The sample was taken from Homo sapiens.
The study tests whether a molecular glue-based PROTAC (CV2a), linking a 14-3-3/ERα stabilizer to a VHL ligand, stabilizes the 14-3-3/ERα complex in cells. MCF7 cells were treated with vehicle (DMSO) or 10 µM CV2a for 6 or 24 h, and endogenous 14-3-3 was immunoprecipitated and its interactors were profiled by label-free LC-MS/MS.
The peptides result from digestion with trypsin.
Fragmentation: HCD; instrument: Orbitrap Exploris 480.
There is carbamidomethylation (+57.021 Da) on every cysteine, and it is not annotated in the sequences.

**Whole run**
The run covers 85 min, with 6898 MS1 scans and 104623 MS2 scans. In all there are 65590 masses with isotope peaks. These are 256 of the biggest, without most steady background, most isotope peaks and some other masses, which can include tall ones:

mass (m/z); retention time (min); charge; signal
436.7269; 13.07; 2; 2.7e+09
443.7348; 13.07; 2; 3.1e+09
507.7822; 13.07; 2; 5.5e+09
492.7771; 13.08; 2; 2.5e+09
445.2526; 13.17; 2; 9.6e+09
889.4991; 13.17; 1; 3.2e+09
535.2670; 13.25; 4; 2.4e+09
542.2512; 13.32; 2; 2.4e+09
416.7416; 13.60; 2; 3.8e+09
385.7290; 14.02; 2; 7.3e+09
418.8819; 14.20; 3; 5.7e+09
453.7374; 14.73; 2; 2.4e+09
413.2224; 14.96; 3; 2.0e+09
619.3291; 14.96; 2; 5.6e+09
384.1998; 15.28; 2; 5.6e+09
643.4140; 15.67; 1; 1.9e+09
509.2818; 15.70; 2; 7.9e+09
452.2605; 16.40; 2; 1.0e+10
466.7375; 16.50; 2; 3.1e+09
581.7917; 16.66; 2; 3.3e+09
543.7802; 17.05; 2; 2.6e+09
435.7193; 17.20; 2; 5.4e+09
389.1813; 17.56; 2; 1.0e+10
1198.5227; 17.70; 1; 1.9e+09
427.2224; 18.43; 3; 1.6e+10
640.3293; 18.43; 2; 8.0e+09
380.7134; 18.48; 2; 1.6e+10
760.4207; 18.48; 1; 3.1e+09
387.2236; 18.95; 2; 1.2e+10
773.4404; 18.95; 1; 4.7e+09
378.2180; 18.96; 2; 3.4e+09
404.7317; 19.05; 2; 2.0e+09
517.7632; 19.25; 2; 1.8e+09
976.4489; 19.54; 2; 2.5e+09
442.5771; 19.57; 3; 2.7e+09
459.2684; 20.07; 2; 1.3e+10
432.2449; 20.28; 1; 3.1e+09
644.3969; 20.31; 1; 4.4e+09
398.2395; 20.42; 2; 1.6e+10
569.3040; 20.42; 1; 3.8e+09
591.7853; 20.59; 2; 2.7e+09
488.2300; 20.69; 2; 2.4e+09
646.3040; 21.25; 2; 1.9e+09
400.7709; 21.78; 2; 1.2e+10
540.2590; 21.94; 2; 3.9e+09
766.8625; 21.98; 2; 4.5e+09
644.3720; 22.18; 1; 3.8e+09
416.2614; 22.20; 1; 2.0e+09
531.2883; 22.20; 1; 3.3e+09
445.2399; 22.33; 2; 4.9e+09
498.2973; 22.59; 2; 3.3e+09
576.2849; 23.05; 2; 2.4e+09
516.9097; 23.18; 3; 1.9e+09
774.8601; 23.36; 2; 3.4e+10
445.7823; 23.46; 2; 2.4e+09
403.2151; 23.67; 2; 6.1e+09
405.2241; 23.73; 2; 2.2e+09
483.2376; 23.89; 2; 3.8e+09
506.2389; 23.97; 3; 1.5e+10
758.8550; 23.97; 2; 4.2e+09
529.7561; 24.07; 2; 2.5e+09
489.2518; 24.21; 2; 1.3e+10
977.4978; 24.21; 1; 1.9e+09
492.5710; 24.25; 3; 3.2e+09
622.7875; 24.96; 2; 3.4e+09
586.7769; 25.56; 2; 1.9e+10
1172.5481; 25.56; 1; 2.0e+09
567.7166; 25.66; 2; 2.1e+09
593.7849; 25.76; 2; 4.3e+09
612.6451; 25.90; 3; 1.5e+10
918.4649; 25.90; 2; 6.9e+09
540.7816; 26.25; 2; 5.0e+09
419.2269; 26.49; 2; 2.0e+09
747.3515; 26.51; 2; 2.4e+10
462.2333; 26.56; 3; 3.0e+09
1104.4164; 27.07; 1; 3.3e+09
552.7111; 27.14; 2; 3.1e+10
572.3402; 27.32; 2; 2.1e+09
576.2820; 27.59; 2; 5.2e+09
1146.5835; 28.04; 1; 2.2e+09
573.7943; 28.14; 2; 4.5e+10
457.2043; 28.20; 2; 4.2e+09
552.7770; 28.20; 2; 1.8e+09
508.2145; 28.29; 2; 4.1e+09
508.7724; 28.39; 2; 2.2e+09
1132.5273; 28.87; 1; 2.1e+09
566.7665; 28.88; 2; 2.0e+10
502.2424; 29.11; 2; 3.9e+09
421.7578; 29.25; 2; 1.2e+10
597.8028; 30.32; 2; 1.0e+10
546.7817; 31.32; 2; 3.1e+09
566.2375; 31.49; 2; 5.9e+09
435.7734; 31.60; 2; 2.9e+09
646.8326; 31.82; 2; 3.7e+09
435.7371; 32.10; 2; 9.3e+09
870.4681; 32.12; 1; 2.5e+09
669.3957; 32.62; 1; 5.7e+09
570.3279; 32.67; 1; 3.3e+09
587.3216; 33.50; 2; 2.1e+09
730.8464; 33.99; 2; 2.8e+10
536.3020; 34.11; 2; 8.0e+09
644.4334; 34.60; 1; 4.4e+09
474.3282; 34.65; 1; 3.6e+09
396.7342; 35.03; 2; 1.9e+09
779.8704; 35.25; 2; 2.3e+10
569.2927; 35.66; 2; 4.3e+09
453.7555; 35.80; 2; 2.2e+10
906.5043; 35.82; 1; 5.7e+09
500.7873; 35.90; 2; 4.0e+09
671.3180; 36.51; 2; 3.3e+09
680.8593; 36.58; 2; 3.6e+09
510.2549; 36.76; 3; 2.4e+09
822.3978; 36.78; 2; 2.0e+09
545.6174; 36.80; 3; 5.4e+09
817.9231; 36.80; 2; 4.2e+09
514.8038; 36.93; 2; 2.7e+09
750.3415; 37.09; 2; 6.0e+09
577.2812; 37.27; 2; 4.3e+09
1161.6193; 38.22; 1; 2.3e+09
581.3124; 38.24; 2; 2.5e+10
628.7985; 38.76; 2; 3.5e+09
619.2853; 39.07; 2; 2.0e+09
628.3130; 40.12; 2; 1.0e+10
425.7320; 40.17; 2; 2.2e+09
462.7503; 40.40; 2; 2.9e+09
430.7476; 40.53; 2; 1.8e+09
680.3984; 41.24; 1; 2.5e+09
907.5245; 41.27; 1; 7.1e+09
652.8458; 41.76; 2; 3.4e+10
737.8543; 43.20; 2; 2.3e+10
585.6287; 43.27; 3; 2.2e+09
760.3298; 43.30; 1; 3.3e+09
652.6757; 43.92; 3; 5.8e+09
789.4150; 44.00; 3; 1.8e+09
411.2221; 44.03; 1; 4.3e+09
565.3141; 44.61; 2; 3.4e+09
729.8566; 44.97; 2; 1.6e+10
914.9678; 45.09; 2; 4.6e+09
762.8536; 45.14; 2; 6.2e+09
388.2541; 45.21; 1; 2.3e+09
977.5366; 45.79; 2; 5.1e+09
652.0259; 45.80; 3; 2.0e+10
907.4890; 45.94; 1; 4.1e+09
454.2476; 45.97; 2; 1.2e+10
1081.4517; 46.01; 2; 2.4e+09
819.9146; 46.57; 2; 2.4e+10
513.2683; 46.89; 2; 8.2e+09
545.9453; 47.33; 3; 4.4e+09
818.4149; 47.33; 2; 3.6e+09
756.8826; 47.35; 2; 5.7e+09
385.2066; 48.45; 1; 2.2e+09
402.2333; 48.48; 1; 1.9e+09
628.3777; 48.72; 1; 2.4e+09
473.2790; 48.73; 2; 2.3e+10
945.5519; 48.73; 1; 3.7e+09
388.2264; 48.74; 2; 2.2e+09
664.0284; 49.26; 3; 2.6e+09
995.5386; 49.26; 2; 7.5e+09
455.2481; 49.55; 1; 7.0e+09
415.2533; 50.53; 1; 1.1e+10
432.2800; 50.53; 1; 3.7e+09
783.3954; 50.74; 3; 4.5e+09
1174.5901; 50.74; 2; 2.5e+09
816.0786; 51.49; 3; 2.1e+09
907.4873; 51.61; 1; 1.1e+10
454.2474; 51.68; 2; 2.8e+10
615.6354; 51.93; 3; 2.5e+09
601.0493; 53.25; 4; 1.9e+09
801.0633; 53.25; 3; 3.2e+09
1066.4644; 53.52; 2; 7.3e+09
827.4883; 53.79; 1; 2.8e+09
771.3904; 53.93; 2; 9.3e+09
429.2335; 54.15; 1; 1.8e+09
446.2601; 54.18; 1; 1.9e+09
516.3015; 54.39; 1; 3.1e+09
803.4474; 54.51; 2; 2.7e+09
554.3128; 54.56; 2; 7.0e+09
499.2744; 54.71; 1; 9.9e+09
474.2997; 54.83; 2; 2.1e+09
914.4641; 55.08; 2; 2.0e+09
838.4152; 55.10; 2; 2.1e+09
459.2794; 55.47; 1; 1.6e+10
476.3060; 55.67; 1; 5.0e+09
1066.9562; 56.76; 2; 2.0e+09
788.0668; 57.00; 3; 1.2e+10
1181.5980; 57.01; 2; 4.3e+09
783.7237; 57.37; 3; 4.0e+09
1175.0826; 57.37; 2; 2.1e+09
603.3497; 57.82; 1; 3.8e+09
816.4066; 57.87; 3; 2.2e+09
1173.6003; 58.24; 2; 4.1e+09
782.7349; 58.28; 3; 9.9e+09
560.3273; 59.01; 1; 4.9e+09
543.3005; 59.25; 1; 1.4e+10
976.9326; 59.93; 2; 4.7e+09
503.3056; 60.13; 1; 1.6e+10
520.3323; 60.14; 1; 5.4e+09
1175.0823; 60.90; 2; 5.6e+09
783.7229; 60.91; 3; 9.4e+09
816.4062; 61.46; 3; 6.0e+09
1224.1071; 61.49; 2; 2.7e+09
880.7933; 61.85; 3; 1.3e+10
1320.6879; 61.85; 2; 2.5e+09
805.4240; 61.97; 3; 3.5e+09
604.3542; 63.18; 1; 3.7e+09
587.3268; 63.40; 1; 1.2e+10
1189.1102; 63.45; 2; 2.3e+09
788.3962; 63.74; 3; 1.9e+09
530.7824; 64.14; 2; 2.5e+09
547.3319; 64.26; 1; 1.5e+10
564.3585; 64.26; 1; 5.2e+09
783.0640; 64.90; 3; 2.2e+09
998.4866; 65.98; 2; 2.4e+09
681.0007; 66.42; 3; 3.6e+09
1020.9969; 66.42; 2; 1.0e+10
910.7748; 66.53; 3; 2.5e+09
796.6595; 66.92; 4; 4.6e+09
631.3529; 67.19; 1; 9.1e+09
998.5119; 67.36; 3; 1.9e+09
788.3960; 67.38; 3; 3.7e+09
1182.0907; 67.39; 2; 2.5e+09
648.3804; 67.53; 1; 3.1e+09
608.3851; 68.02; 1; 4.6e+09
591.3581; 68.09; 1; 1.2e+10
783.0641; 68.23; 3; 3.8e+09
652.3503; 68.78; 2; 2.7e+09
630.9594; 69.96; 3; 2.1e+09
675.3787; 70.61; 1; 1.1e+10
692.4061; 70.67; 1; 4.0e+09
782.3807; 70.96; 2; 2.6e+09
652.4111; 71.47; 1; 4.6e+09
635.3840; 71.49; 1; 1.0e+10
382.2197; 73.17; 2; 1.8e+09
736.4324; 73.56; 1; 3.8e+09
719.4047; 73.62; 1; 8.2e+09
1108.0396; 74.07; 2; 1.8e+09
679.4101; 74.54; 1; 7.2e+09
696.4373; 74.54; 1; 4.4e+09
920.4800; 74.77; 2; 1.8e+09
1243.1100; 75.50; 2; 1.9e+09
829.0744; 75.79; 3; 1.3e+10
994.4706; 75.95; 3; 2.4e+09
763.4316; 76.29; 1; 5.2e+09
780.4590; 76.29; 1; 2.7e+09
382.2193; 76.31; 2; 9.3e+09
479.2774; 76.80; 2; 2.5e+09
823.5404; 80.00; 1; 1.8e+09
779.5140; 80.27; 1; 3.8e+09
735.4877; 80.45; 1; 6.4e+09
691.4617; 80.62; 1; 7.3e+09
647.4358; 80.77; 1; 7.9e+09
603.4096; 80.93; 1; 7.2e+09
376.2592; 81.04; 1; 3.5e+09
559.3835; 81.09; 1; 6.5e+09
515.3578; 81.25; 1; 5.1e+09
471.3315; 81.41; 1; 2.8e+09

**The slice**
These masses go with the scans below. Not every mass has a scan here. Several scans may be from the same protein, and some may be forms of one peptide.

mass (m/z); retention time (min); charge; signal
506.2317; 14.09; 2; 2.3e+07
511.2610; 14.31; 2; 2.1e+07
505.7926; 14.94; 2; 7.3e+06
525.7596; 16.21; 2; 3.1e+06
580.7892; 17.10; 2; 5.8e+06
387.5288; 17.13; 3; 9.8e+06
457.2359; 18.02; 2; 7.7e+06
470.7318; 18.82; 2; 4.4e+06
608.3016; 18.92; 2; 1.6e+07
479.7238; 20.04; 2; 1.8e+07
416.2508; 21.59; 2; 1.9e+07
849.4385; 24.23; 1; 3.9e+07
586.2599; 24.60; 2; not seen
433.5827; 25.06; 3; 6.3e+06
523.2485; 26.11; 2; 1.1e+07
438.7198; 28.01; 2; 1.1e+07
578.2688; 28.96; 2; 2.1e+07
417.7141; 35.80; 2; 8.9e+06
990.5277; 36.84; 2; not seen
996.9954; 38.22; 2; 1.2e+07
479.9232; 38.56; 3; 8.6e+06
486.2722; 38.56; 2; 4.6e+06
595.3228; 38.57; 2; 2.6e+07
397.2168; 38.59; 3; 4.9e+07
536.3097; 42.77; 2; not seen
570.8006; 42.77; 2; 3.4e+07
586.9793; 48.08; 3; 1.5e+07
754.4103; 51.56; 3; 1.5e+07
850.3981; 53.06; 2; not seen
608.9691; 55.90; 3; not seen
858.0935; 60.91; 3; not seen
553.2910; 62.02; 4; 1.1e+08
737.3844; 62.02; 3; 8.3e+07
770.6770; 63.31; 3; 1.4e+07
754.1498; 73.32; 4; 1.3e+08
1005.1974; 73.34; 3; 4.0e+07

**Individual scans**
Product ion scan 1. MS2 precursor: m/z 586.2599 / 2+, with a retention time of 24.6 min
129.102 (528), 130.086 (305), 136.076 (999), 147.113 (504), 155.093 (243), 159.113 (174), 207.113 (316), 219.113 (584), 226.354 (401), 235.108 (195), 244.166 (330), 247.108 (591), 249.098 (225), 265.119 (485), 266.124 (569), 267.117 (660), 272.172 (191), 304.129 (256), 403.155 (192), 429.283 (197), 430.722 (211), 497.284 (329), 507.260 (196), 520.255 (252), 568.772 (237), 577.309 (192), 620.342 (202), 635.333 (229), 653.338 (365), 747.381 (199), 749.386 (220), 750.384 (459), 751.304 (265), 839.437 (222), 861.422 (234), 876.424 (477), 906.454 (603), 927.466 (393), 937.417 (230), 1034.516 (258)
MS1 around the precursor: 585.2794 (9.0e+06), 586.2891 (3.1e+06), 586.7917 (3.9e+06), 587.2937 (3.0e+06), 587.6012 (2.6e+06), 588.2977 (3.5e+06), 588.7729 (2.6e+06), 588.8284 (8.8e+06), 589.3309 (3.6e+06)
What it could be:
1) FSSVSS(+79.97)PQPR (low)
2) FSSVS(+79.97)SPQPR (very low)
Labelled peaks (first sequence): y2+ (272.17), y4+ (497.28), y8+ (937.42), b2+ (235.11), y6-H3PO4+ (653.34), y8-H3PO4+ (839.44), b3-H2O+ (304.13), a2+ (207.11)

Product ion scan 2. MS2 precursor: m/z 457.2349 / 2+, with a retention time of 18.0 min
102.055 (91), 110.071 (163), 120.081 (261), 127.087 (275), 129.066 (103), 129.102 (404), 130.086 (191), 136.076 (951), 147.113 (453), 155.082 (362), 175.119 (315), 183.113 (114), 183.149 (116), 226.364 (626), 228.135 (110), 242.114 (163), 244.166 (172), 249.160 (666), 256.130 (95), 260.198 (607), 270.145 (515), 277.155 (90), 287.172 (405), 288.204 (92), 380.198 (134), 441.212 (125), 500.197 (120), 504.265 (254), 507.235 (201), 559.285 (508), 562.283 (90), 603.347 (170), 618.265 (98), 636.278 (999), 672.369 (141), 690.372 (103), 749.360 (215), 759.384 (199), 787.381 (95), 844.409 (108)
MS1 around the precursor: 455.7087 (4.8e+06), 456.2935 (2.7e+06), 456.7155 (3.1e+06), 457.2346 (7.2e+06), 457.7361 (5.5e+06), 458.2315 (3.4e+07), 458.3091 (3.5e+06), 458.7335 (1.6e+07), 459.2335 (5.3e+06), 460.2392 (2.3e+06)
What it could be:
1) GPSS(-18.01)VEDIK (medium)
2) GPS(-18.01)SVEDIK (very low)
Labelled peaks (first sequence): y1+ (147.11), y2+ (260.20), y4+ (504.27), y7+ (759.38), y7++ (380.20), b2+ (155.08), b3+ (242.11), y1-H2O+ (129.10), y1-NH3+ (130.09), a2+ (127.09), internal-SS(-18.01)V (256.13), imm E (102.06)

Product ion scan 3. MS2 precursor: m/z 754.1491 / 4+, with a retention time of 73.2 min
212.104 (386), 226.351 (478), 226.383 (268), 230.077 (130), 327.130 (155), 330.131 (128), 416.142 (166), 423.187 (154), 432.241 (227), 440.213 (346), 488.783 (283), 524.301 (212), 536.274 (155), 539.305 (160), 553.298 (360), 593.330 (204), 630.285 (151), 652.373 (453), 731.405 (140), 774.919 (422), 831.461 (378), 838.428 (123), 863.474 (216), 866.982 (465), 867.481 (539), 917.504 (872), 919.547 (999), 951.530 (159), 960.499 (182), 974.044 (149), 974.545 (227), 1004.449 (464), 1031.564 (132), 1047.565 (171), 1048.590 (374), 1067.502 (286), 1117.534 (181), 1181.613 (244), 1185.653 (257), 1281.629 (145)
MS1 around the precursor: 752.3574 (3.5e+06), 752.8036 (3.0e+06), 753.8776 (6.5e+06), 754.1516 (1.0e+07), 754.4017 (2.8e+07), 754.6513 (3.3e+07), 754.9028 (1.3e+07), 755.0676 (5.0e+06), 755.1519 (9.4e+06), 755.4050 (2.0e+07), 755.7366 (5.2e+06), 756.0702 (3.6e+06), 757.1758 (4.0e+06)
What it could be:
1) NPDILVGENDLTALSYLHEPAVLHNLR (high)
Labelled peaks: y4+ (539.31), y8+ (919.55), y9+ (1048.59), y10+ (1185.65), y10++ (593.33), y12++ (731.41), y13++ (774.92), y14++ (831.46), y15++ (866.98), y16++ (917.50), y17++ (974.04), y18++ (1031.56), b2+ (212.10), b3+ (327.13), b4+ (440.21), b5+ (553.30), b6+ (652.37), b8+ (838.43), b10+ (1067.50), b12+ (1281.63), b22++ (1181.61), b4-NH3+ (423.19), b5-NH3+ (536.27), internal-ND (230.08), internal-GEND (416.14), y15++ isotope (867.48), y17++ isotope (974.55)

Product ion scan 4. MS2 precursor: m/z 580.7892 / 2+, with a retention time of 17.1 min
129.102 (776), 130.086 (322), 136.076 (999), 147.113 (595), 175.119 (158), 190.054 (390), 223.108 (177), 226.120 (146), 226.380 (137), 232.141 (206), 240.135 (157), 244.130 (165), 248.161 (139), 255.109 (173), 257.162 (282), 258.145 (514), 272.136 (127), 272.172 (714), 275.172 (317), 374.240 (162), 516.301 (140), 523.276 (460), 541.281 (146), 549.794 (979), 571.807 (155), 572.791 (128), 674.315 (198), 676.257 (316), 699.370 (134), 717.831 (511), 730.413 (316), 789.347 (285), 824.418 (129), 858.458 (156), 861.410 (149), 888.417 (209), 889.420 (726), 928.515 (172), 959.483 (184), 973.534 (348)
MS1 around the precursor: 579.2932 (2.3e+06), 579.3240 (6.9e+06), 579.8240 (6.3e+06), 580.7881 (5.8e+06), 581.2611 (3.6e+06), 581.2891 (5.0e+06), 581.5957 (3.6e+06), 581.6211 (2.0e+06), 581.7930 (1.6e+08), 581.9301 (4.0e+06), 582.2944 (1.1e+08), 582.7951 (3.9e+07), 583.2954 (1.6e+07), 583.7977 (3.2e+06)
What it could be:
1) DRPYVEEPR (fairly high)
Labelled peaks: y1+ (175.12), y2+ (272.17), y8++ (523.28), b2+ (272.14), b2-NH3+ (255.11), imm Y (136.08)

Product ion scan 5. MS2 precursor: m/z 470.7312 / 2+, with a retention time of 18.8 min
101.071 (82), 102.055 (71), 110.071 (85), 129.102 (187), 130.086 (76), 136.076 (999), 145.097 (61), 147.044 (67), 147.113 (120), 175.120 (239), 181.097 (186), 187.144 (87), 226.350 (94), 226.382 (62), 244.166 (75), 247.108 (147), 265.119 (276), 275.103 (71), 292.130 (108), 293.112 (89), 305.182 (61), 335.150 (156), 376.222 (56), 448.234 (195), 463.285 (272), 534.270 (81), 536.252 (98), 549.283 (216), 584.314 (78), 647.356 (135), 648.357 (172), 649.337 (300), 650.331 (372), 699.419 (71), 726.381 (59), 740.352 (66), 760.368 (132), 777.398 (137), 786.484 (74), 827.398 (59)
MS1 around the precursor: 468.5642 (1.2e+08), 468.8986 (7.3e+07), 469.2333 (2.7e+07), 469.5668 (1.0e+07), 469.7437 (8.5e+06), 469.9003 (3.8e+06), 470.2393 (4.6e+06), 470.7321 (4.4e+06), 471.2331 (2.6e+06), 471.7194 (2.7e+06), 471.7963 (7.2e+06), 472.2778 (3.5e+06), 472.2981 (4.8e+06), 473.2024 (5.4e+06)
What it could be:
1) YQLCASAK (high)
Labelled peaks: y1+ (147.11), y3+ (305.18), y4+ (376.22), y5+ (536.25), y6+ (649.34), y7+ (777.40), b2+ (292.13), y1-H2O+ (129.10), y1-NH3+ (130.09), y7-NH3+ (760.37), b2-NH3+ (275.10), imm Q (101.07), imm Y (136.08)

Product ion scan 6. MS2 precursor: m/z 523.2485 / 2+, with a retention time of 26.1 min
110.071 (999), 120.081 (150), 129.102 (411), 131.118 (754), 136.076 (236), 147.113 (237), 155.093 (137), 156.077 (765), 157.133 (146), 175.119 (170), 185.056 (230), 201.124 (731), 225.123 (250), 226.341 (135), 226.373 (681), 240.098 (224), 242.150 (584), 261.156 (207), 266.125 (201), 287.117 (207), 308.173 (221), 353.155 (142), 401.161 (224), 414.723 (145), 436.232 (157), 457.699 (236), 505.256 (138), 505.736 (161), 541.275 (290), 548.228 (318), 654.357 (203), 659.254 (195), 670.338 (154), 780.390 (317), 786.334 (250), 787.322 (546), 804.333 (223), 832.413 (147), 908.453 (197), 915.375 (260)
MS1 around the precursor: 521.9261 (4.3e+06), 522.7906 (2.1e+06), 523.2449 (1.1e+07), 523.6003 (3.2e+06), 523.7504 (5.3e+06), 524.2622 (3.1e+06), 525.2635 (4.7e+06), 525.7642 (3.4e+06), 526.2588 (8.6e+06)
What it could be:
1) LQQQFNMH (high)
Labelled peaks: y1+ (156.08), y2+ (287.12), y3+ (401.16), y4+ (548.23), b2+ (242.15), y5-NH3+ (659.25), y6-NH3+ (787.32), y7-NH3+ (915.38), b2-NH3+ (225.12), imm H (110.07), imm F (120.08)

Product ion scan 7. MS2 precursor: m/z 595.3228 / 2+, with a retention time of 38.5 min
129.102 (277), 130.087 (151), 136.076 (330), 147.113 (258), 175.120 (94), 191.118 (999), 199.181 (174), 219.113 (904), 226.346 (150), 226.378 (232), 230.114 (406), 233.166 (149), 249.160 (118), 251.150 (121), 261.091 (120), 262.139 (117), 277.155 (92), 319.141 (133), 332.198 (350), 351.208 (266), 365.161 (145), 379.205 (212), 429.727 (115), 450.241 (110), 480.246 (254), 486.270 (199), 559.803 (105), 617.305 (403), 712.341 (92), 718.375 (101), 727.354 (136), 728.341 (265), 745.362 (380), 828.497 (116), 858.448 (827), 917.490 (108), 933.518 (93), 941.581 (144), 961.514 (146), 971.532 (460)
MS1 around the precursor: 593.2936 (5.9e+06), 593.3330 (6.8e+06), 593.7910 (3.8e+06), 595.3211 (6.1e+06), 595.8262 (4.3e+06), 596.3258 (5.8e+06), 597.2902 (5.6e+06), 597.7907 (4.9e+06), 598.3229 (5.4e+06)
What it could be:
1) AFIIQHFADK (high)
Labelled peaks: y1+ (147.11), y2+ (262.14), y4+ (480.25), y5+ (617.31), y6+ (745.36), y7+ (858.45), y7++ (429.73), y8+ (971.53), y8++ (486.27), y9++ (559.80), b2+ (219.11), b3+ (332.20), y1-H2O+ (129.10), y1-NH3+ (130.09), y6-H2O+ (727.35), y6-NH3+ (728.34), a2+ (191.12)

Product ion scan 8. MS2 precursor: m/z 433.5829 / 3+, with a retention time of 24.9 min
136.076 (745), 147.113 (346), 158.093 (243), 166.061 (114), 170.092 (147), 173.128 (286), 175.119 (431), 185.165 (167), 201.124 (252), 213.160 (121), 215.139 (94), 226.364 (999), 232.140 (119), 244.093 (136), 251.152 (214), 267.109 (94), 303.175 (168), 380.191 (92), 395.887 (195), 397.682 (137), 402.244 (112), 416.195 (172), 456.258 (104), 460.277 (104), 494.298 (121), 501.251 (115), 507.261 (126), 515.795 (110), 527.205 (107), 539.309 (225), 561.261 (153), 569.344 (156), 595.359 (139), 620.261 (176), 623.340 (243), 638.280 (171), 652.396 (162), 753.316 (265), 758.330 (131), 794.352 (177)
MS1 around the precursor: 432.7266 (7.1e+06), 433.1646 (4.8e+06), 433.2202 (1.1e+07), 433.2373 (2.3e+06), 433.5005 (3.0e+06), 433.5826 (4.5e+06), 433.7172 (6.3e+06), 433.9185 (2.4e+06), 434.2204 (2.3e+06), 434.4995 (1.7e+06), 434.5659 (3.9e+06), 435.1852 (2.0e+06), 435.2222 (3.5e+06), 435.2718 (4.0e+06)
What it could be:
1) LHEPAVLHNLR (high)
Labelled peaks: y1+ (175.12), y3+ (402.24), y4+ (539.31), y5+ (652.40), y8++ (460.28), y10+++ (395.89), b2+ (251.15), b3+ (380.19), y1-NH3+ (158.09), y9-H2O++ (515.80)

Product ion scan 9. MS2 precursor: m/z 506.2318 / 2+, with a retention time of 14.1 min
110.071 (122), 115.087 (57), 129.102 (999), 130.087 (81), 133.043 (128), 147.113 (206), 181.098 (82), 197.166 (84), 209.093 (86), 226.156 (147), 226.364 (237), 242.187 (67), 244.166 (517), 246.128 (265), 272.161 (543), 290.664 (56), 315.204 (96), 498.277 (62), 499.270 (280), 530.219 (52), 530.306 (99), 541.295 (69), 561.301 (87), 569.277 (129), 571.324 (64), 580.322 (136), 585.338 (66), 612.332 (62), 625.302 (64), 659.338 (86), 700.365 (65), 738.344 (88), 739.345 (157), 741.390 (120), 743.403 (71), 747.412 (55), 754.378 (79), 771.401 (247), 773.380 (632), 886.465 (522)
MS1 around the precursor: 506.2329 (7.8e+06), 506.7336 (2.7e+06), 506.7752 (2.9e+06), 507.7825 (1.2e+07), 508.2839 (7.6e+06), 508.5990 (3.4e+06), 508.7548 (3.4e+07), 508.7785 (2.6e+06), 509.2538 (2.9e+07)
What it could be:
1) CINYANEK (low)
Labelled peaks: y1+ (147.11), y6+ (738.34), y1-H2O+ (129.10), y1-NH3+ (130.09), a1+ (133.04), a2+ (246.13)

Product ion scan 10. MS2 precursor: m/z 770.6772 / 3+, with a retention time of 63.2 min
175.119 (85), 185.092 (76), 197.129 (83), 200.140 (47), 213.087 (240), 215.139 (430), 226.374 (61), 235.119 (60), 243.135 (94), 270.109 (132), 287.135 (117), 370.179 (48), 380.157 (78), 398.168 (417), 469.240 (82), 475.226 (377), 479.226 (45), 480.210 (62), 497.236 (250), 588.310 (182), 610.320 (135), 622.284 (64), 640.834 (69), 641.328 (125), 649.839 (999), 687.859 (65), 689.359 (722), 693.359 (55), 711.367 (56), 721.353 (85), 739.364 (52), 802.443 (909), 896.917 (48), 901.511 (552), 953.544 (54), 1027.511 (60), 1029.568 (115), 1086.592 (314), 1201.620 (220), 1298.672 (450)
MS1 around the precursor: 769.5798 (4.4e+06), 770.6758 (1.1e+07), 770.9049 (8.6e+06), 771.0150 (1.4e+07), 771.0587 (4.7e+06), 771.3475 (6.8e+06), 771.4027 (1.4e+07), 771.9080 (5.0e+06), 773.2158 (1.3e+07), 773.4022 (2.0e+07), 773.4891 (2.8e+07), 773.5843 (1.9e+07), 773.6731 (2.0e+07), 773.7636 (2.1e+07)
What it could be:
1) SGQNMGDMDPHIFAVAEEAYK (low)
Labelled peaks: y9+ (1027.51), y12++ (687.86), y16++ (896.92), y5-NH3+ (622.28)

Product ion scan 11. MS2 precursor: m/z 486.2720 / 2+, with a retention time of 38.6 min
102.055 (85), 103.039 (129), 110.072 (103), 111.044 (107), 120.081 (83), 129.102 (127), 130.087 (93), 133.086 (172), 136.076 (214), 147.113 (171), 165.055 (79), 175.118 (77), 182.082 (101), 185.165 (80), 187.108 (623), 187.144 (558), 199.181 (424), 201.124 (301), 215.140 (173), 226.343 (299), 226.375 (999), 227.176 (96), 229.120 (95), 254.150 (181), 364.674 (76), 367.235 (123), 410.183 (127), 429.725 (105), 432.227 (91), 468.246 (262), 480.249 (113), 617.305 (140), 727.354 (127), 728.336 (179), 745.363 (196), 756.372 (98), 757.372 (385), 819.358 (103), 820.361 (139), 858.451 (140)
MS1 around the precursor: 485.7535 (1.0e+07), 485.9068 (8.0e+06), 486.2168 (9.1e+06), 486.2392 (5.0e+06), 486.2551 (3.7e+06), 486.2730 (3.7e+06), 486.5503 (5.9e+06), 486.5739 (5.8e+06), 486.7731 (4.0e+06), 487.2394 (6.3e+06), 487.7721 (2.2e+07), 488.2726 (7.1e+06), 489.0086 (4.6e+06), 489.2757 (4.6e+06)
Against scan 7, the neutral mass is about 218.10 Da lighter. The two peak together, so the shorter may have broken off the longer in the ion source. The peaks in common include scan 7's y1+, y4+, y5+, y6+, y7+ and y7++.
What it could be:
1) IIQHFADK (high)
Labelled peaks: y1+ (147.11), y4+ (480.25), y5+ (617.31), y6+ (745.36), y7+ (858.45), y7++ (429.73), b2+ (227.18), y1-H2O+ (129.10), y1-NH3+ (130.09), y6-H2O+ (727.35), y6-NH3+ (728.34), y6-NH3++ (364.67), a2+ (199.18), imm H (110.07), imm F (120.08)

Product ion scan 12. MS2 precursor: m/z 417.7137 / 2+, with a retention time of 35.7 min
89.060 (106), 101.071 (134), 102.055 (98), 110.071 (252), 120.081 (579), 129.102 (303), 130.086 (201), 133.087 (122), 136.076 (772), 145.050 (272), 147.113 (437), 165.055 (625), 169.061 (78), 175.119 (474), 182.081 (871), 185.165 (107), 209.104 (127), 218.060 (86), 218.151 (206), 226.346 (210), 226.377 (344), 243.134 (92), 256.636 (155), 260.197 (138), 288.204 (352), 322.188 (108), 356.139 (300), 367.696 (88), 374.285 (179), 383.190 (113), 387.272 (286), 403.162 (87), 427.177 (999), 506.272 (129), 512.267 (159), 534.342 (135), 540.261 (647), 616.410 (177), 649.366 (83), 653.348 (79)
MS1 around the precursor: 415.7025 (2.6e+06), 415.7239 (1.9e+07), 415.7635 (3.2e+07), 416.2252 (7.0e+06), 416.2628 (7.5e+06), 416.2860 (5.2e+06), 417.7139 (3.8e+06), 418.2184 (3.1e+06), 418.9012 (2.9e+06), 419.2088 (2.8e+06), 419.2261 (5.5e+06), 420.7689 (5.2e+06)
What it could be:
1) SMHAIIY (fairly high)
Labelled peaks: y1+ (182.08), b3+ (356.14), b4+ (427.18), b5+ (540.26), b6+ (653.35), a5+ (512.27), internal-HAI (322.19), imm H (110.07), imm Y (136.08)

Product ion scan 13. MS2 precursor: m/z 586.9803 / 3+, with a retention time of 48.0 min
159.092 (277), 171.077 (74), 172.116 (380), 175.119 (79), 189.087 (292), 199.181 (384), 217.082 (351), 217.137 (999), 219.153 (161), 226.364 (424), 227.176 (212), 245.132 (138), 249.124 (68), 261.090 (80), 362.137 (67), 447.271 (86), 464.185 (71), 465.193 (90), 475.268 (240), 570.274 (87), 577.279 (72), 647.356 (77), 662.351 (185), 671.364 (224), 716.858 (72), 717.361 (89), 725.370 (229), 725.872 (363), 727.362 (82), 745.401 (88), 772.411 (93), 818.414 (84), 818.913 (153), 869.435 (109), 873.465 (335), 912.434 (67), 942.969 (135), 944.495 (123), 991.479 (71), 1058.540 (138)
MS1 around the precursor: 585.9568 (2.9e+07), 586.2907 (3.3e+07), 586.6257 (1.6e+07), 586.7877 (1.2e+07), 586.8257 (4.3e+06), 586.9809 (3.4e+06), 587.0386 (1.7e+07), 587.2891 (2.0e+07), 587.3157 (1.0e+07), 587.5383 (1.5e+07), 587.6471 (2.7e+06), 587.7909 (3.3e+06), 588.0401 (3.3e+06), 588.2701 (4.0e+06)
What it could be:
1) LLMETLNATTPHYVR (high)
Labelled peaks: y1+ (175.12), y5+ (671.36), y6+ (772.41), y7+ (873.47), y8+ (944.50), y9+ (1058.54), b2+ (227.18), a2+ (199.18), internal-MET (362.14)

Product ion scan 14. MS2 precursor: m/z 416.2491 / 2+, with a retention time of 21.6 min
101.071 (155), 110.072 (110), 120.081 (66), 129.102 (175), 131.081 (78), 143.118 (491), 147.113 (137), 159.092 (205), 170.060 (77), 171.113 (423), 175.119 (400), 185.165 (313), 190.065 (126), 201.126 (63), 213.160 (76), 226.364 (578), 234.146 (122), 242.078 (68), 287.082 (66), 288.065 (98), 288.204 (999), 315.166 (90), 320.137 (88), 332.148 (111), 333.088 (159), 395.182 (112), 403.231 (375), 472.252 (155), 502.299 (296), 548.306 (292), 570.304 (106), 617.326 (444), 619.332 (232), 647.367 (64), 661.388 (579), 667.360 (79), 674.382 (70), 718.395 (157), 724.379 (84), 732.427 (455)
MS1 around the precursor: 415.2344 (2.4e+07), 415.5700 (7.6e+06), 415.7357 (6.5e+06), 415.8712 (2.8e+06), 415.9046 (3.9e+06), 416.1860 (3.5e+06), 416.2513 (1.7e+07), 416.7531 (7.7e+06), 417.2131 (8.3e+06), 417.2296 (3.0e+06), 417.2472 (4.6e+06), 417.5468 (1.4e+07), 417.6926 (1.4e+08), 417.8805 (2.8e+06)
What it could be:
1) VALSNISK (high)
Labelled peaks: y1+ (147.11), y2+ (234.15), y5+ (548.31), y6+ (661.39), y7+ (732.43), b2+ (171.11), y1-H2O+ (129.10), a2+ (143.12), internal-LSN (315.17)

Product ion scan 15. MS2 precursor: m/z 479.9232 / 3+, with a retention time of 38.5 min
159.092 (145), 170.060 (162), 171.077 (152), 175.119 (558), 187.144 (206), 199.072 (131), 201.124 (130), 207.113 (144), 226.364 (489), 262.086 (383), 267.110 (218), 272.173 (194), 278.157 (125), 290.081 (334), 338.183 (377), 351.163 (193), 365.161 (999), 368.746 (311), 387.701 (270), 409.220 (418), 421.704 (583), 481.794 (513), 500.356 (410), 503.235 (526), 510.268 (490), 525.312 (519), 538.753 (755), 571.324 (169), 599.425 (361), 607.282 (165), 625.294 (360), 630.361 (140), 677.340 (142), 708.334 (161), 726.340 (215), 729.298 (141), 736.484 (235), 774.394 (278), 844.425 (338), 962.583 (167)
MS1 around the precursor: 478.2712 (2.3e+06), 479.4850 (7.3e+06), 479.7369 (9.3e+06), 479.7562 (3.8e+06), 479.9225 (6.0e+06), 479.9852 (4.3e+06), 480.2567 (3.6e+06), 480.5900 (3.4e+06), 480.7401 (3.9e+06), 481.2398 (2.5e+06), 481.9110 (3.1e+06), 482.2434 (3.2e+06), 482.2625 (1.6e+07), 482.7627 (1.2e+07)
What it could be:
1) CEVSPEHVVLLR (high)
Labelled peaks: y1+ (175.12), y4+ (500.36), y5+ (599.43), y6+ (736.48), y6++ (368.75), y8+ (962.58), y8++ (481.79), y9++ (525.31), b2+ (290.08), y11-H2O++ (630.36), a2+ (262.09)
Likely co-fragmented peptide: HEMPPHIYAITDTAYR, 4+, precursor 479.48. Ions: b2+ (267.11), y2+ (338.18), y3+ (409.22), y4+ (510.27), y5+ (625.29), y6+ (726.34)

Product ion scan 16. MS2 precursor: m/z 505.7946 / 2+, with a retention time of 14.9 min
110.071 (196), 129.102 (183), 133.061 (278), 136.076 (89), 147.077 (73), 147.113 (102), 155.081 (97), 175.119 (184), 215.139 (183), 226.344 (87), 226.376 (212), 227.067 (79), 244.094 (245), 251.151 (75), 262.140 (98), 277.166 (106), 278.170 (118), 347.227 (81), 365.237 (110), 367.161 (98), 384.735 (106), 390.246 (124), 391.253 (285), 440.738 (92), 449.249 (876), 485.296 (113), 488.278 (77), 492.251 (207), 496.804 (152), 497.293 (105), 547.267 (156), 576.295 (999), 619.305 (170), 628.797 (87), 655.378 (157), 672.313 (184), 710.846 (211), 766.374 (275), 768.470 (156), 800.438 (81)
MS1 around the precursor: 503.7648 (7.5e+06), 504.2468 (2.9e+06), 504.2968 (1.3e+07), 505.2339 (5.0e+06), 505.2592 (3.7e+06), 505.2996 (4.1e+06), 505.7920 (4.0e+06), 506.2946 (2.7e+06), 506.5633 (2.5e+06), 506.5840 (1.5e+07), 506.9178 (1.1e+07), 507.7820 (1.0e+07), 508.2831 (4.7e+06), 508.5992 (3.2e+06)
What it could be:
1) IPTVDGRPR (fairly high)
Labelled peaks: y1+ (175.12), y4+ (485.30), y7+ (800.44), y8++ (449.25), y8-NH3++ (440.74)

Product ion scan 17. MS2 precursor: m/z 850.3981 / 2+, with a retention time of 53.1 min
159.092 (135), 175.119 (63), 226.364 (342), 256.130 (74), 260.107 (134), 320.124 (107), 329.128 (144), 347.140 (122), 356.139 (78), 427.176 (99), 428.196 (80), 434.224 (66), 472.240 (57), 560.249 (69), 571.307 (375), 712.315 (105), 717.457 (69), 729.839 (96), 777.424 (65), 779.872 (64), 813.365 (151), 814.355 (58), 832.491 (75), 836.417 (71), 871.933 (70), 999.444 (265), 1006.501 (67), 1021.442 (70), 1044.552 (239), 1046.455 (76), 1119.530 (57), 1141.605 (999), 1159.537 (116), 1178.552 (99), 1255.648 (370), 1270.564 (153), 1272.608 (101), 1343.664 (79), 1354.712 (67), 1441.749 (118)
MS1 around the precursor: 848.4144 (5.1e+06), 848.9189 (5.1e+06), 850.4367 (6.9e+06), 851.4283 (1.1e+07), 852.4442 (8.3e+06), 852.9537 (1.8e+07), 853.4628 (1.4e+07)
What it could be:
1) SMHAIIYLQCCFR isolated at M+1 (medium)
Labelled peaks: y1+ (175.12), y7+ (1046.46), y8+ (1159.54), y10+ (1343.66), b3+ (356.14), b4+ (427.18)

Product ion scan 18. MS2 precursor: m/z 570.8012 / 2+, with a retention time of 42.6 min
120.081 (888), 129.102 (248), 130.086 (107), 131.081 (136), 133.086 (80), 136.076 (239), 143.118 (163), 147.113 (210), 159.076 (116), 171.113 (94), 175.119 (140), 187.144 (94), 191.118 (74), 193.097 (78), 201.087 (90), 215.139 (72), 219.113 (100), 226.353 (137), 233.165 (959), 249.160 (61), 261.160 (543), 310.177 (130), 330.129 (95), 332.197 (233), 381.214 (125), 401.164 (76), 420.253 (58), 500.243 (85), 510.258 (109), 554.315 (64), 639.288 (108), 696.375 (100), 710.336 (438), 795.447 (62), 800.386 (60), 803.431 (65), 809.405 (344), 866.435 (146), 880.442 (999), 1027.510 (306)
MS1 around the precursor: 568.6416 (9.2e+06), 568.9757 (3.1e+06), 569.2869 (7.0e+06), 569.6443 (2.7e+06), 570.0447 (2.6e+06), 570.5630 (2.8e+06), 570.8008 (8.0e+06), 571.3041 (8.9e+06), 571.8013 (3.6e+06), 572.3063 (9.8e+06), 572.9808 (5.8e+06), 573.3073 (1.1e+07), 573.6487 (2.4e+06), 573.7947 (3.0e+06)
What it could be:
1) IFAVAEEAYK (high)
Labelled peaks: y1+ (147.11), y2+ (310.18), y3+ (381.21), y4+ (510.26), y6+ (710.34), y7+ (809.41), y8+ (880.44), y9+ (1027.51), b2+ (261.16), b3+ (332.20), y1-H2O+ (129.10), y1-NH3+ (130.09), a2+ (233.17), internal-AV-CO (143.12), internal-AV (171.11), internal-FA-CO (191.12), internal-AE (201.09), internal-FA (219.11), internal-AEE (330.13), internal-AEEA (401.16), imm F (120.08), imm Y (136.08)

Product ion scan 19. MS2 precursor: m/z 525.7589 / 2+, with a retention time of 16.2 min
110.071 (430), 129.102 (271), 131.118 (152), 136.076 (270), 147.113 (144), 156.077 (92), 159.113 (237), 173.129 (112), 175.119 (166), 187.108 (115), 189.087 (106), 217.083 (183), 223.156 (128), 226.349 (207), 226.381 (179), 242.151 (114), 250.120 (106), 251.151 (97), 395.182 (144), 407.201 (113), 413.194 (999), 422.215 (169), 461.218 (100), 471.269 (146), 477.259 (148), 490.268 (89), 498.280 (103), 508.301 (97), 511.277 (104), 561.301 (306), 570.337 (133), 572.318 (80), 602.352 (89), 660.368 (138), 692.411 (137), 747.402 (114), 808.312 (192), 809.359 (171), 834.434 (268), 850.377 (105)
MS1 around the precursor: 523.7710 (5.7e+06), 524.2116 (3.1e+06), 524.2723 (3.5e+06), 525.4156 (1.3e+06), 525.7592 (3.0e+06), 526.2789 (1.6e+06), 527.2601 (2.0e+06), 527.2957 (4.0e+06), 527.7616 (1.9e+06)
What it could be:
1) TDSSVASEVR (high)
Labelled peaks: y1+ (175.12), y4+ (490.27), y5+ (561.30), y6+ (660.37), y7+ (747.40), y8+ (834.43), b2+ (217.08), a2+ (189.09)

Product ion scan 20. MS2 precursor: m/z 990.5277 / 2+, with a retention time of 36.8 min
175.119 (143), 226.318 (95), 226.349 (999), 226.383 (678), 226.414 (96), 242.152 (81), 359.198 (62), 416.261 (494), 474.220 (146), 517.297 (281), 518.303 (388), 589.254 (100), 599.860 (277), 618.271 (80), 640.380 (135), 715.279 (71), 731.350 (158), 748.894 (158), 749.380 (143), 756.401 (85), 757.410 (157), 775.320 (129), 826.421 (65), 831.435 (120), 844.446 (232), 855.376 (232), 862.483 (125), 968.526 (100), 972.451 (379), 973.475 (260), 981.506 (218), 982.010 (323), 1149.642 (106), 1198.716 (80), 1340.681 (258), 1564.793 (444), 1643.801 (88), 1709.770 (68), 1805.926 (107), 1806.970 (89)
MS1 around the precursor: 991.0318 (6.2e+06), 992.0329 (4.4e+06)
What it could be:
1) LQLERPVSPETQADLQR (fairly high)
Labelled peaks: y1+ (175.12), y3+ (416.26), y7+ (831.44), y12+ (1340.68), y13++ (748.89), b2+ (242.15), b5+ (640.38), b10+ (1149.64), b14+ (1564.79), b16+ (1805.93), prec-H2O++ (981.51), prec-NH3++ (982.01)

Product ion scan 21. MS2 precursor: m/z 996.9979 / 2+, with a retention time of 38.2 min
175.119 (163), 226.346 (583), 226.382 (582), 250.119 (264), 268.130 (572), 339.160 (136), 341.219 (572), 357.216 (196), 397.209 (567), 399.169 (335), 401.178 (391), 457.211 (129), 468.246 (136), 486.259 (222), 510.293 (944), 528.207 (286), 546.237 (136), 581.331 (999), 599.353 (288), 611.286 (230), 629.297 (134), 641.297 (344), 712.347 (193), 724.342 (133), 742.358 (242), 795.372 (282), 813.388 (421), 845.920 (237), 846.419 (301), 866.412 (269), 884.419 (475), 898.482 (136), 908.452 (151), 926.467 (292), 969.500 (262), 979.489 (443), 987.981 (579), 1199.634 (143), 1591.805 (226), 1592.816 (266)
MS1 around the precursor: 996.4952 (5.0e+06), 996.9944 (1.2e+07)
What it could be:
1) TLSPSSGYSSQSGTPTLPPK isolated at M+1 (very low)
Labelled peaks: y3+ (341.22), y12+ (1199.63), y17++ (845.92), b5+ (486.26), b5-H2O+ (468.25), prec-NH3++ (987.98), y17++ isotope (846.42)

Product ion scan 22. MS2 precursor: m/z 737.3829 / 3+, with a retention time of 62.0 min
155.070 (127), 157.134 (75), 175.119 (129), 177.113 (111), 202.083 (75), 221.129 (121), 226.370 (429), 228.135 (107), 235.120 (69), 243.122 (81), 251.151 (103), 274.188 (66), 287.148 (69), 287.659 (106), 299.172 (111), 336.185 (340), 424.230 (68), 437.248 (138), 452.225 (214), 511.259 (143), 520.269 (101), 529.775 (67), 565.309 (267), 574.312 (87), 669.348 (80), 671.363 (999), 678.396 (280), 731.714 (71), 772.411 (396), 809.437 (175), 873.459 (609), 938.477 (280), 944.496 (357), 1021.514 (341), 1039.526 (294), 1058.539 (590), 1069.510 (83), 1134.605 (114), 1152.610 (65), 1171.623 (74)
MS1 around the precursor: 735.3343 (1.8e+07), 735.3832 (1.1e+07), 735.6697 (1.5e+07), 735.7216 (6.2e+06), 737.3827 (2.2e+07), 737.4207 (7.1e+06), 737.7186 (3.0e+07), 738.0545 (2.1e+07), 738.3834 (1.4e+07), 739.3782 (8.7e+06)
Against scan 13, the neutral mass is about 451.21 Da heavier. Recurring here: scan 13's y1+, y5+, y6+, y7+, y8+ and y9+. Shifted by that mass: scan 13's b2+ to 678.40 (b6+ here).
What it could be:
1) NSLHLLMETLNATTPHYVR (high)
Labelled peaks: y1+ (175.12), y2+ (274.19), y3+ (437.25), y4+ (574.31), y4++ (287.66), y5+ (671.36), y5++ (336.19), y6+ (772.41), y7+ (873.46), y8+ (944.50), y9+ (1058.54), y9++ (529.78), y10+ (1171.62), b2+ (202.08), b4+ (452.23), b5+ (565.31), b6+ (678.40), b7+ (809.44), b8+ (938.48), b9+ (1039.53), b9++ (520.27), b10+ (1152.61), b12++ (669.35), b9-H2O+ (1021.51), b9-H2O++ (511.26), b10-H2O+ (1134.61), a4+ (424.23), prec-NH3+++ (731.71), internal-LN (228.14), internal-PH (235.12), internal-LH (251.15), internal-LNA (299.17)

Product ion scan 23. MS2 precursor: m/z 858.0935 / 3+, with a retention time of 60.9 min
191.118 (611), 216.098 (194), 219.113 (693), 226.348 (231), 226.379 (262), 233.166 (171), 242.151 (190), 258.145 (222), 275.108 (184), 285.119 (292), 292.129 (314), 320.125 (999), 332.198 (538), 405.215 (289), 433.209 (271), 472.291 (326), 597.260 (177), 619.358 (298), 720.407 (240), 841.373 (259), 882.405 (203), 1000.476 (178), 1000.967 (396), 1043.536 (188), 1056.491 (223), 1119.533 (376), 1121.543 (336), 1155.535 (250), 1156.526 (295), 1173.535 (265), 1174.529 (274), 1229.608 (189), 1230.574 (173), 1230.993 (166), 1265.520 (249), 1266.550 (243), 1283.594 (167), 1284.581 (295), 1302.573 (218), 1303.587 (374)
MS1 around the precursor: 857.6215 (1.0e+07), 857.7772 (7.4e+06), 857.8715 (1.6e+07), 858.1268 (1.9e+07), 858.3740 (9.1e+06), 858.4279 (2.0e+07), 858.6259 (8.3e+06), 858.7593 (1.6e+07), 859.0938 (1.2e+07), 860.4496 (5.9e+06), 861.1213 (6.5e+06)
What it could be:
1) AFIIQHFADKVEYQCEGFLEK (fairly high)
Labelled peaks: y7+ (882.41), y9+ (1173.54), y10+ (1302.57), y16++ (1000.48), b2+ (219.11), b3+ (332.20), b9+ (1043.54), y2-H2O+ (258.15), a2+ (191.12), y9+ isotope (1174.53)

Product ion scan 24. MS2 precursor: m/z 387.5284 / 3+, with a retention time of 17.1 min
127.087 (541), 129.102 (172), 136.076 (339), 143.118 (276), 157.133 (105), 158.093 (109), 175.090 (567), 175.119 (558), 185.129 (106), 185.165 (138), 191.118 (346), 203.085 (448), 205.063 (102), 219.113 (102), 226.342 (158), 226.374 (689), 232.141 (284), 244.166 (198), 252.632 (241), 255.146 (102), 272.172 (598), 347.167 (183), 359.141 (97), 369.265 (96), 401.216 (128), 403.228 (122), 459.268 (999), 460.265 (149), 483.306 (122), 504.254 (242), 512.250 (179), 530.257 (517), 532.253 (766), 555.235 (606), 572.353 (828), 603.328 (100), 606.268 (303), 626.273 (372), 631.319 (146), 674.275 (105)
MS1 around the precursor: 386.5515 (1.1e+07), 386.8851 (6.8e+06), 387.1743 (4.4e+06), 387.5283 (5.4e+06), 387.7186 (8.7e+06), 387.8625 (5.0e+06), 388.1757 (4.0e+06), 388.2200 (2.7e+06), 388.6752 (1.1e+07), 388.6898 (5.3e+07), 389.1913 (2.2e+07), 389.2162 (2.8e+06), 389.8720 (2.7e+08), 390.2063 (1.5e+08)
What it could be:
1) DRPYVEEPR (high)
Labelled peaks: y1+ (175.12), y2+ (272.17), y3+ (401.22), y4+ (530.26), b4+ (532.25), b5+ (631.32), y1-NH3+ (158.09), y2-NH3+ (255.15), y4-H2O+ (512.25), a4+ (504.25), a5+ (603.33), imm Y (136.08)

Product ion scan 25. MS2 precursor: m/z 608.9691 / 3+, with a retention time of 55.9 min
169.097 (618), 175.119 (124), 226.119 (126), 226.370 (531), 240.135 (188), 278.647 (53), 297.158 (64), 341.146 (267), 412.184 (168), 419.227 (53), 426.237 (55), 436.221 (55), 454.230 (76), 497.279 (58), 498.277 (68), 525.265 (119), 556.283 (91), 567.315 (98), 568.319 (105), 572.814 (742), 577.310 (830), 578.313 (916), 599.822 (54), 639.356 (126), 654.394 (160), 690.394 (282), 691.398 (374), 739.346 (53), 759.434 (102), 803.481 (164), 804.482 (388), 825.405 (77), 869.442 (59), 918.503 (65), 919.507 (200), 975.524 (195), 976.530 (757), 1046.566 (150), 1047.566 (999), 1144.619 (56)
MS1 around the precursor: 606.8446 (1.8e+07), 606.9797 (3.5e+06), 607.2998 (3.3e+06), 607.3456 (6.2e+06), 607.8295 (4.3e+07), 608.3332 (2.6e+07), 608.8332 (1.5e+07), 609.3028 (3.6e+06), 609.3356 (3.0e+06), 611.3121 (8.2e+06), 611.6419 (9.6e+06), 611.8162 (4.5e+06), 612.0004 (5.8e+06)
What it could be:
1) DTSLHSALMEAIHSAGGK (low)
Labelled peaks: y5+ (419.23), y6+ (556.28), y6++ (278.65), y9+ (869.44), b8+ (825.41)
Likely co-fragmented peptide: APAGDLLPSAFR, 2+, precursor 607.83. Ions: b2+ (169.10), y1+ (175.12), b3+ (240.14), b4+ (297.16), b5+ (412.18), b6+ (525.27), y5+ (577.31), y6+ (690.39), y7+ (803.48), y8+ (918.50), y9+ (975.52), y10+ (1046.57)

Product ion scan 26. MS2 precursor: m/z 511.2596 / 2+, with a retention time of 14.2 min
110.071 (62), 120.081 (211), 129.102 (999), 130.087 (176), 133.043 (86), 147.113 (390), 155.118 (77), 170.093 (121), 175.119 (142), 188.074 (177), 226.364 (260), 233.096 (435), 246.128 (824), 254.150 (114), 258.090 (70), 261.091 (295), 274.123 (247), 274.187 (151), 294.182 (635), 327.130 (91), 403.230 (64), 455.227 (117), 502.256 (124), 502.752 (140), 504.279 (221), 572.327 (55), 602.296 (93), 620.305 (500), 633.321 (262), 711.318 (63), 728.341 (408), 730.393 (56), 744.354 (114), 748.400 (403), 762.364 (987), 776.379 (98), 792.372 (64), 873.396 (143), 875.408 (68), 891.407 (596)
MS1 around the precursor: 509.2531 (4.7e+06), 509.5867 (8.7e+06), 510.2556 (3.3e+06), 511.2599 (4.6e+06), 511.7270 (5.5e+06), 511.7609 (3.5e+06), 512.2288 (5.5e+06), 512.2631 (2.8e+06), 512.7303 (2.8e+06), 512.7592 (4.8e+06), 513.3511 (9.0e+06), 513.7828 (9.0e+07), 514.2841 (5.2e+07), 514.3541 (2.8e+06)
What it could be:
1) CIKPNDFK (high)
Labelled peaks: y1+ (147.11), y2+ (294.18), y5+ (620.31), y6+ (748.40), b2+ (274.12), b6+ (728.34), b7+ (875.41), y1-H2O+ (129.10), y1-NH3+ (130.09), y5-H2O+ (602.30), y6-H2O+ (730.39), b6-NH3+ (711.32), a1+ (133.04), a2+ (246.13), prec-H2O++ (502.26), prec-NH3++ (502.75), internal-PND (327.13), internal-KPND (455.23), imm F (120.08)

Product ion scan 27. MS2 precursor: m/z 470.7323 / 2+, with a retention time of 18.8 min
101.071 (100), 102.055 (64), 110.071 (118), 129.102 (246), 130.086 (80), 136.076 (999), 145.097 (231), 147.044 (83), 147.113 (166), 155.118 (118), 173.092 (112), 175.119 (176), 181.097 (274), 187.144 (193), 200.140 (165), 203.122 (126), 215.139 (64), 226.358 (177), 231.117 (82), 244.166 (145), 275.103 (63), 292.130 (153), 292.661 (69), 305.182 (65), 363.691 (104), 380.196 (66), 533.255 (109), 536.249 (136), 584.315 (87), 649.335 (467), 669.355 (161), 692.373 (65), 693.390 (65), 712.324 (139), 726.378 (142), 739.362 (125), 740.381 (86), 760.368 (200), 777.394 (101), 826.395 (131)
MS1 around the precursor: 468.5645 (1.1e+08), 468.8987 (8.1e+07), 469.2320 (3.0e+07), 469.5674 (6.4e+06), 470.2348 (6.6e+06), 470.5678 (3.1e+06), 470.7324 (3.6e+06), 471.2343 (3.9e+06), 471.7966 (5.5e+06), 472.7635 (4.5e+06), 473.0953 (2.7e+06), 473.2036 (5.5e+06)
Same precursor as scan 5 and at about the same time. Recurring here: scan 5's b2+, y1+, y3+, y5+, y6+ and y7+.
What it could be:
1) YQLCASAK (high)
Labelled peaks: y1+ (147.11), y3+ (305.18), y5+ (536.25), y6+ (649.34), y7+ (777.39), b2+ (292.13), y1-H2O+ (129.10), y1-NH3+ (130.09), y2-H2O+ (200.14), y7-NH3+ (760.37), y7-H2O++ (380.20), b2-NH3+ (275.10), imm Q (101.07), imm Y (136.08)

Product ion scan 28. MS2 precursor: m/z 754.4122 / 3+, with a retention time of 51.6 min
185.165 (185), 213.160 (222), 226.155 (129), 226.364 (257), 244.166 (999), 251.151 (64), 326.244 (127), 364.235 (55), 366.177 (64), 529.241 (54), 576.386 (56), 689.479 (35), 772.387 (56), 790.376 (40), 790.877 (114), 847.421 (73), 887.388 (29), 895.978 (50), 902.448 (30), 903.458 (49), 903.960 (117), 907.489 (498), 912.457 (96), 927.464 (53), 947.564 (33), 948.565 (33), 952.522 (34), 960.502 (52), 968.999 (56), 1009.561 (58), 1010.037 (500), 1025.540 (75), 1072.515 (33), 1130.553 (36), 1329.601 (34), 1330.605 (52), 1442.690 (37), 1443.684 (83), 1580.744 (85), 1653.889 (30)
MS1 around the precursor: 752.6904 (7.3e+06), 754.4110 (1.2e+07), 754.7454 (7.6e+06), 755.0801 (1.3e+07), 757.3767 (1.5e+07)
What it could be:
1) VLLLHLEEGKDLEYHLDPK (fairly high)
Labelled peaks: y2+ (244.17), y6+ (772.39), y12+ (1443.68), b2+ (213.16), b3+ (326.24), b5+ (576.39), b6+ (689.48), b8+ (947.56), y2-H2O+ (226.16), a2+ (185.17), internal-LLH (364.24), internal-HLD (366.18), internal-YHLD (529.24), b8+ isotope (948.57)

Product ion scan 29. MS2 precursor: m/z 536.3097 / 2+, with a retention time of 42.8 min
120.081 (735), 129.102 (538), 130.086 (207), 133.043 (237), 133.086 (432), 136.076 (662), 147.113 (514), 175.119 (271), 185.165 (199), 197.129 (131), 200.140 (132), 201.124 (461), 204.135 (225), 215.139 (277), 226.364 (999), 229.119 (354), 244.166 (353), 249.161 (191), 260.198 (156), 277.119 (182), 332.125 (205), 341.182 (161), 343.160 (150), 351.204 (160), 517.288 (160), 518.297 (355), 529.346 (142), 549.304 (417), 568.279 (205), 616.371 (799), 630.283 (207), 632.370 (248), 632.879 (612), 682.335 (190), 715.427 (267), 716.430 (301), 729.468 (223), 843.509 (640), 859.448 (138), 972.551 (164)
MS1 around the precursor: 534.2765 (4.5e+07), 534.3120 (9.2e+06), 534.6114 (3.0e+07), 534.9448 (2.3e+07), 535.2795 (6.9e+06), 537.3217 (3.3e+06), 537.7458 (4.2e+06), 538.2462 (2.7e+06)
What it could be:
1) VENLSIQLR (high)
Labelled peaks: y1+ (175.12), y4+ (529.35), y5+ (616.37), y6+ (729.47), y7+ (843.51), y8+ (972.55), b2+ (229.12), b3+ (343.16), a2+ (201.12)

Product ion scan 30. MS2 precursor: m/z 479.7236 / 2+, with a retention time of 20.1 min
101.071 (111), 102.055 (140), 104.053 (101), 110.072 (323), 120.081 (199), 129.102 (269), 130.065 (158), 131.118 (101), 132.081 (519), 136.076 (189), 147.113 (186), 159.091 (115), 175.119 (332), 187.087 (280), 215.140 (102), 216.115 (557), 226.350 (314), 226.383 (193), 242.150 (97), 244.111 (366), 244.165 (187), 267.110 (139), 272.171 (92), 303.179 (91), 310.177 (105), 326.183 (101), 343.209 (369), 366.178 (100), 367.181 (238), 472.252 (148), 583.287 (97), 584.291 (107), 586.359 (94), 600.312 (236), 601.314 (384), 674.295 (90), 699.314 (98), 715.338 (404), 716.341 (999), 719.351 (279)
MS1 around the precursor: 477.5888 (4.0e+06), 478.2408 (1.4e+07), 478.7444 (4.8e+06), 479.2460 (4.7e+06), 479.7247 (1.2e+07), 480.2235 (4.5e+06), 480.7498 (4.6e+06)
What it could be:
1) GWDQEPAR (high)
Labelled peaks: y1+ (175.12), y3+ (343.21), y4+ (472.25), y5+ (600.31), y6+ (715.34), b2+ (244.11), y3-NH3+ (326.18), y5-NH3+ (583.29), a2+ (216.12), imm Q (101.07), imm E (102.06), imm W (159.09)

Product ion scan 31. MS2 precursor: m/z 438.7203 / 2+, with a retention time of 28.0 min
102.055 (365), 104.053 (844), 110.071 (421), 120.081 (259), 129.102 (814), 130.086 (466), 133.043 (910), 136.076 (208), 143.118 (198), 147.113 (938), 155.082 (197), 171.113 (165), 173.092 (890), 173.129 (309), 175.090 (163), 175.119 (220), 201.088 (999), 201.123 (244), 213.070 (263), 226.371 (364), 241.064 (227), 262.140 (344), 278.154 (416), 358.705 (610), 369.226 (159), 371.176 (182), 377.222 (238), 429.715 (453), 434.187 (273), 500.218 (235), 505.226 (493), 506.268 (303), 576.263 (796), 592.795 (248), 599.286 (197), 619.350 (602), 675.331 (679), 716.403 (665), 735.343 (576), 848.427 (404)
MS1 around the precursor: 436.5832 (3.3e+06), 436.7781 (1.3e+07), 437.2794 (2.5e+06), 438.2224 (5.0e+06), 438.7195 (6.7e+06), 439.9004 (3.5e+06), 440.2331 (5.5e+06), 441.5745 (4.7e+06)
What it could be:
1) CPLEVMK (high)
Labelled peaks: y1+ (147.11), y2+ (278.15), y3+ (377.22), y4+ (506.27), y5+ (619.35), y6+ (716.40), y6++ (358.71), b3+ (371.18), b4+ (500.22), b5+ (599.29), y1-H2O+ (129.10), y1-NH3+ (130.09), a1+ (133.04), prec-H2O++ (429.72), imm E (102.06), imm M (104.05)

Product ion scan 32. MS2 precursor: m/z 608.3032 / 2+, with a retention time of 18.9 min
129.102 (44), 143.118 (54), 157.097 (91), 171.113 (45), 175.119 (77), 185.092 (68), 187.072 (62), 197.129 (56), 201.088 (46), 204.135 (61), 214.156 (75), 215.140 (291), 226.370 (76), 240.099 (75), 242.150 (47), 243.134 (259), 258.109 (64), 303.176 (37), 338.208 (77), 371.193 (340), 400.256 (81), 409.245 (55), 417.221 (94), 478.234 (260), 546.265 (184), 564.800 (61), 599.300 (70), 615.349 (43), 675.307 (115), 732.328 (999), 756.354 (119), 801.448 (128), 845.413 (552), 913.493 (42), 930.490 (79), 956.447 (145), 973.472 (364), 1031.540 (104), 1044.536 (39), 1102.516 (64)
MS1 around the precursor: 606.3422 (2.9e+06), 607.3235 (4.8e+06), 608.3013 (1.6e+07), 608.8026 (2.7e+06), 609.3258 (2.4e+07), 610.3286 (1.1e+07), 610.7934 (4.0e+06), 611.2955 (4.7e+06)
What it could be:
1) LEQLGEENQR (high)
Labelled peaks: y1+ (175.12), y2+ (303.18), y3+ (417.22), y4+ (546.27), y5+ (675.31), y6+ (732.33), y7+ (845.41), y8+ (973.47), y9+ (1102.52), b2+ (243.13), b3+ (371.19), y8-NH3+ (956.45), y8-H2O++ (478.23), a2+ (215.14), prec-H2O++ (599.30), internal-LG-CO (143.12), internal-LG (171.11), internal-GE (187.07), internal-QL-CO (214.16), internal-EQ-H2O (240.10), internal-QL (242.15), internal-EQ (258.11)

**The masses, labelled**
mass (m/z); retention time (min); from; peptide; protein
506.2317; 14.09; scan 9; CINYANEK (uncertain); MYO5A (or a close relative), if the peptide is right
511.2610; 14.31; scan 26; CIKPNDFK; MYO5A
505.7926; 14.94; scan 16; IPTVDGRPR; NHSL3
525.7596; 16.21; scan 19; TDSSVASEVR; LSR
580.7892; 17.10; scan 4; DRPYVEEPR; DLG5
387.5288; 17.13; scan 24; DRPYVEEPR; DLG5
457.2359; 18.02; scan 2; GPSS(-18.01)VEDIK (site uncertain); NPM1
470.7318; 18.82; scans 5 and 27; YQLCASAK; MYO5A
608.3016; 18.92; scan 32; LEQLGEENQR; DLG5
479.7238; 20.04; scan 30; GWDQEPAR; LSR
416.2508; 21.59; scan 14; VALSNISK; COBL
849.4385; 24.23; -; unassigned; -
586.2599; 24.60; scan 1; FSSVSS(+79.97)PQPR (site uncertain); NHSL3
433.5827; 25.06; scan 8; LHEPAVLHNLR; MYO5A (or a close relative)
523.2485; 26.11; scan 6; LQQQFNMH; MYO5A (or a close relative)
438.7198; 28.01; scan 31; CPLEVMK; DLG5
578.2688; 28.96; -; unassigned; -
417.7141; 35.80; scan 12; SMHAIIY; MYO5A
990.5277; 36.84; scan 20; LQLERPVSPETQADLQR; NHSL3
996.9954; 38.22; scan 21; TLSPSSGYSSQSGTPTLPPK isolated at M+1 (only a guess); NHSL3, if the peptide is right
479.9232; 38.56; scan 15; CEVSPEHVVLLR; COBL
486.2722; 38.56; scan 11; IIQHFADK; MYO5A
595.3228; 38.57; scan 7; AFIIQHFADK; MYO5A
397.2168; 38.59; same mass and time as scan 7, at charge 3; AFIIQHFADK; MYO5A
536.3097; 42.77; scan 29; VENLSIQLR; DLG5
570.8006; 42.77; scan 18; IFAVAEEAYK; MYO5A (or a close relative)
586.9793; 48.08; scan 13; LLMETLNATTPHYVR; MYO5A (or a close relative)
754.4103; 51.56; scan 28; VLLLHLEEGKDLEYHLDPK; MYO5A
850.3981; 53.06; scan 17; SMHAIIYLQCCFR isolated at M+1 (uncertain); MYO5A, if the peptide is right
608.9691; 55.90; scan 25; DTSLHSALMEAIHSAGGK (uncertain); COBL, if the peptide is right
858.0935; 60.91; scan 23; AFIIQHFADKVEYQCEGFLEK; MYO5A
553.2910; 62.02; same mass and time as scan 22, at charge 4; NSLHLLMETLNATTPHYVR; MYO5A
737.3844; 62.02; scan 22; NSLHLLMETLNATTPHYVR; MYO5A
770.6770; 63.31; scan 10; SGQNMGDMDPHIFAVAEEAYK (uncertain); MYO5A (or a close relative), if the peptide is right
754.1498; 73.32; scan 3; NPDILVGENDLTALSYLHEPAVLHNLR; MYO5A (or a close relative)
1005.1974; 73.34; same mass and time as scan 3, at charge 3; NPDILVGENDLTALSYLHEPAVLHNLR; MYO5A (or a close relative)

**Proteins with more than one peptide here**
- Scans 1, 16 and 20: 3 peptides of NHS-like protein 3 (NHSL3, Q9P206). These scans cover residues 197-205, 337-346 and 922-938 of its 1035 residues. Scan 21 may belong here too.
- Scans 3, 5, 6, 7, 8, 11, 12, 13, 18, 22, 23, 26, 27 and 28: 13 peptides of Unconventional myosin-Va (MYO5A, Q9Y4I1). These scans cover residues 37-55, 64-90, 139-148, 263-270, 461-468, 547-567, 641-667 and 885-891 of its 1855 residues. 5 of the peptides could also come from a close relative. Scans 9, 10 and 17 may belong here too.
- Scans 4, 24, 29, 31 and 32: 4 peptides of Disks large homolog 5 (DLG5, Q8TDM6). These scans cover residues 146-154, 338-347, 1341-1349 and 1767-1773 of its 1919 residues.
- Scans 14 and 15: 2 peptides of Protein cordon-bleu (COBL, O75128). These scans cover residues 188-199 and 613-620 of its 1261 residues. Scan 25 may belong here too.
- Scans 19 and 30: 2 peptides of Lipolysis-stimulated lipoprotein receptor (LSR, Q86X29). These scans cover residues 379-388 and 470-477 of its 649 residues.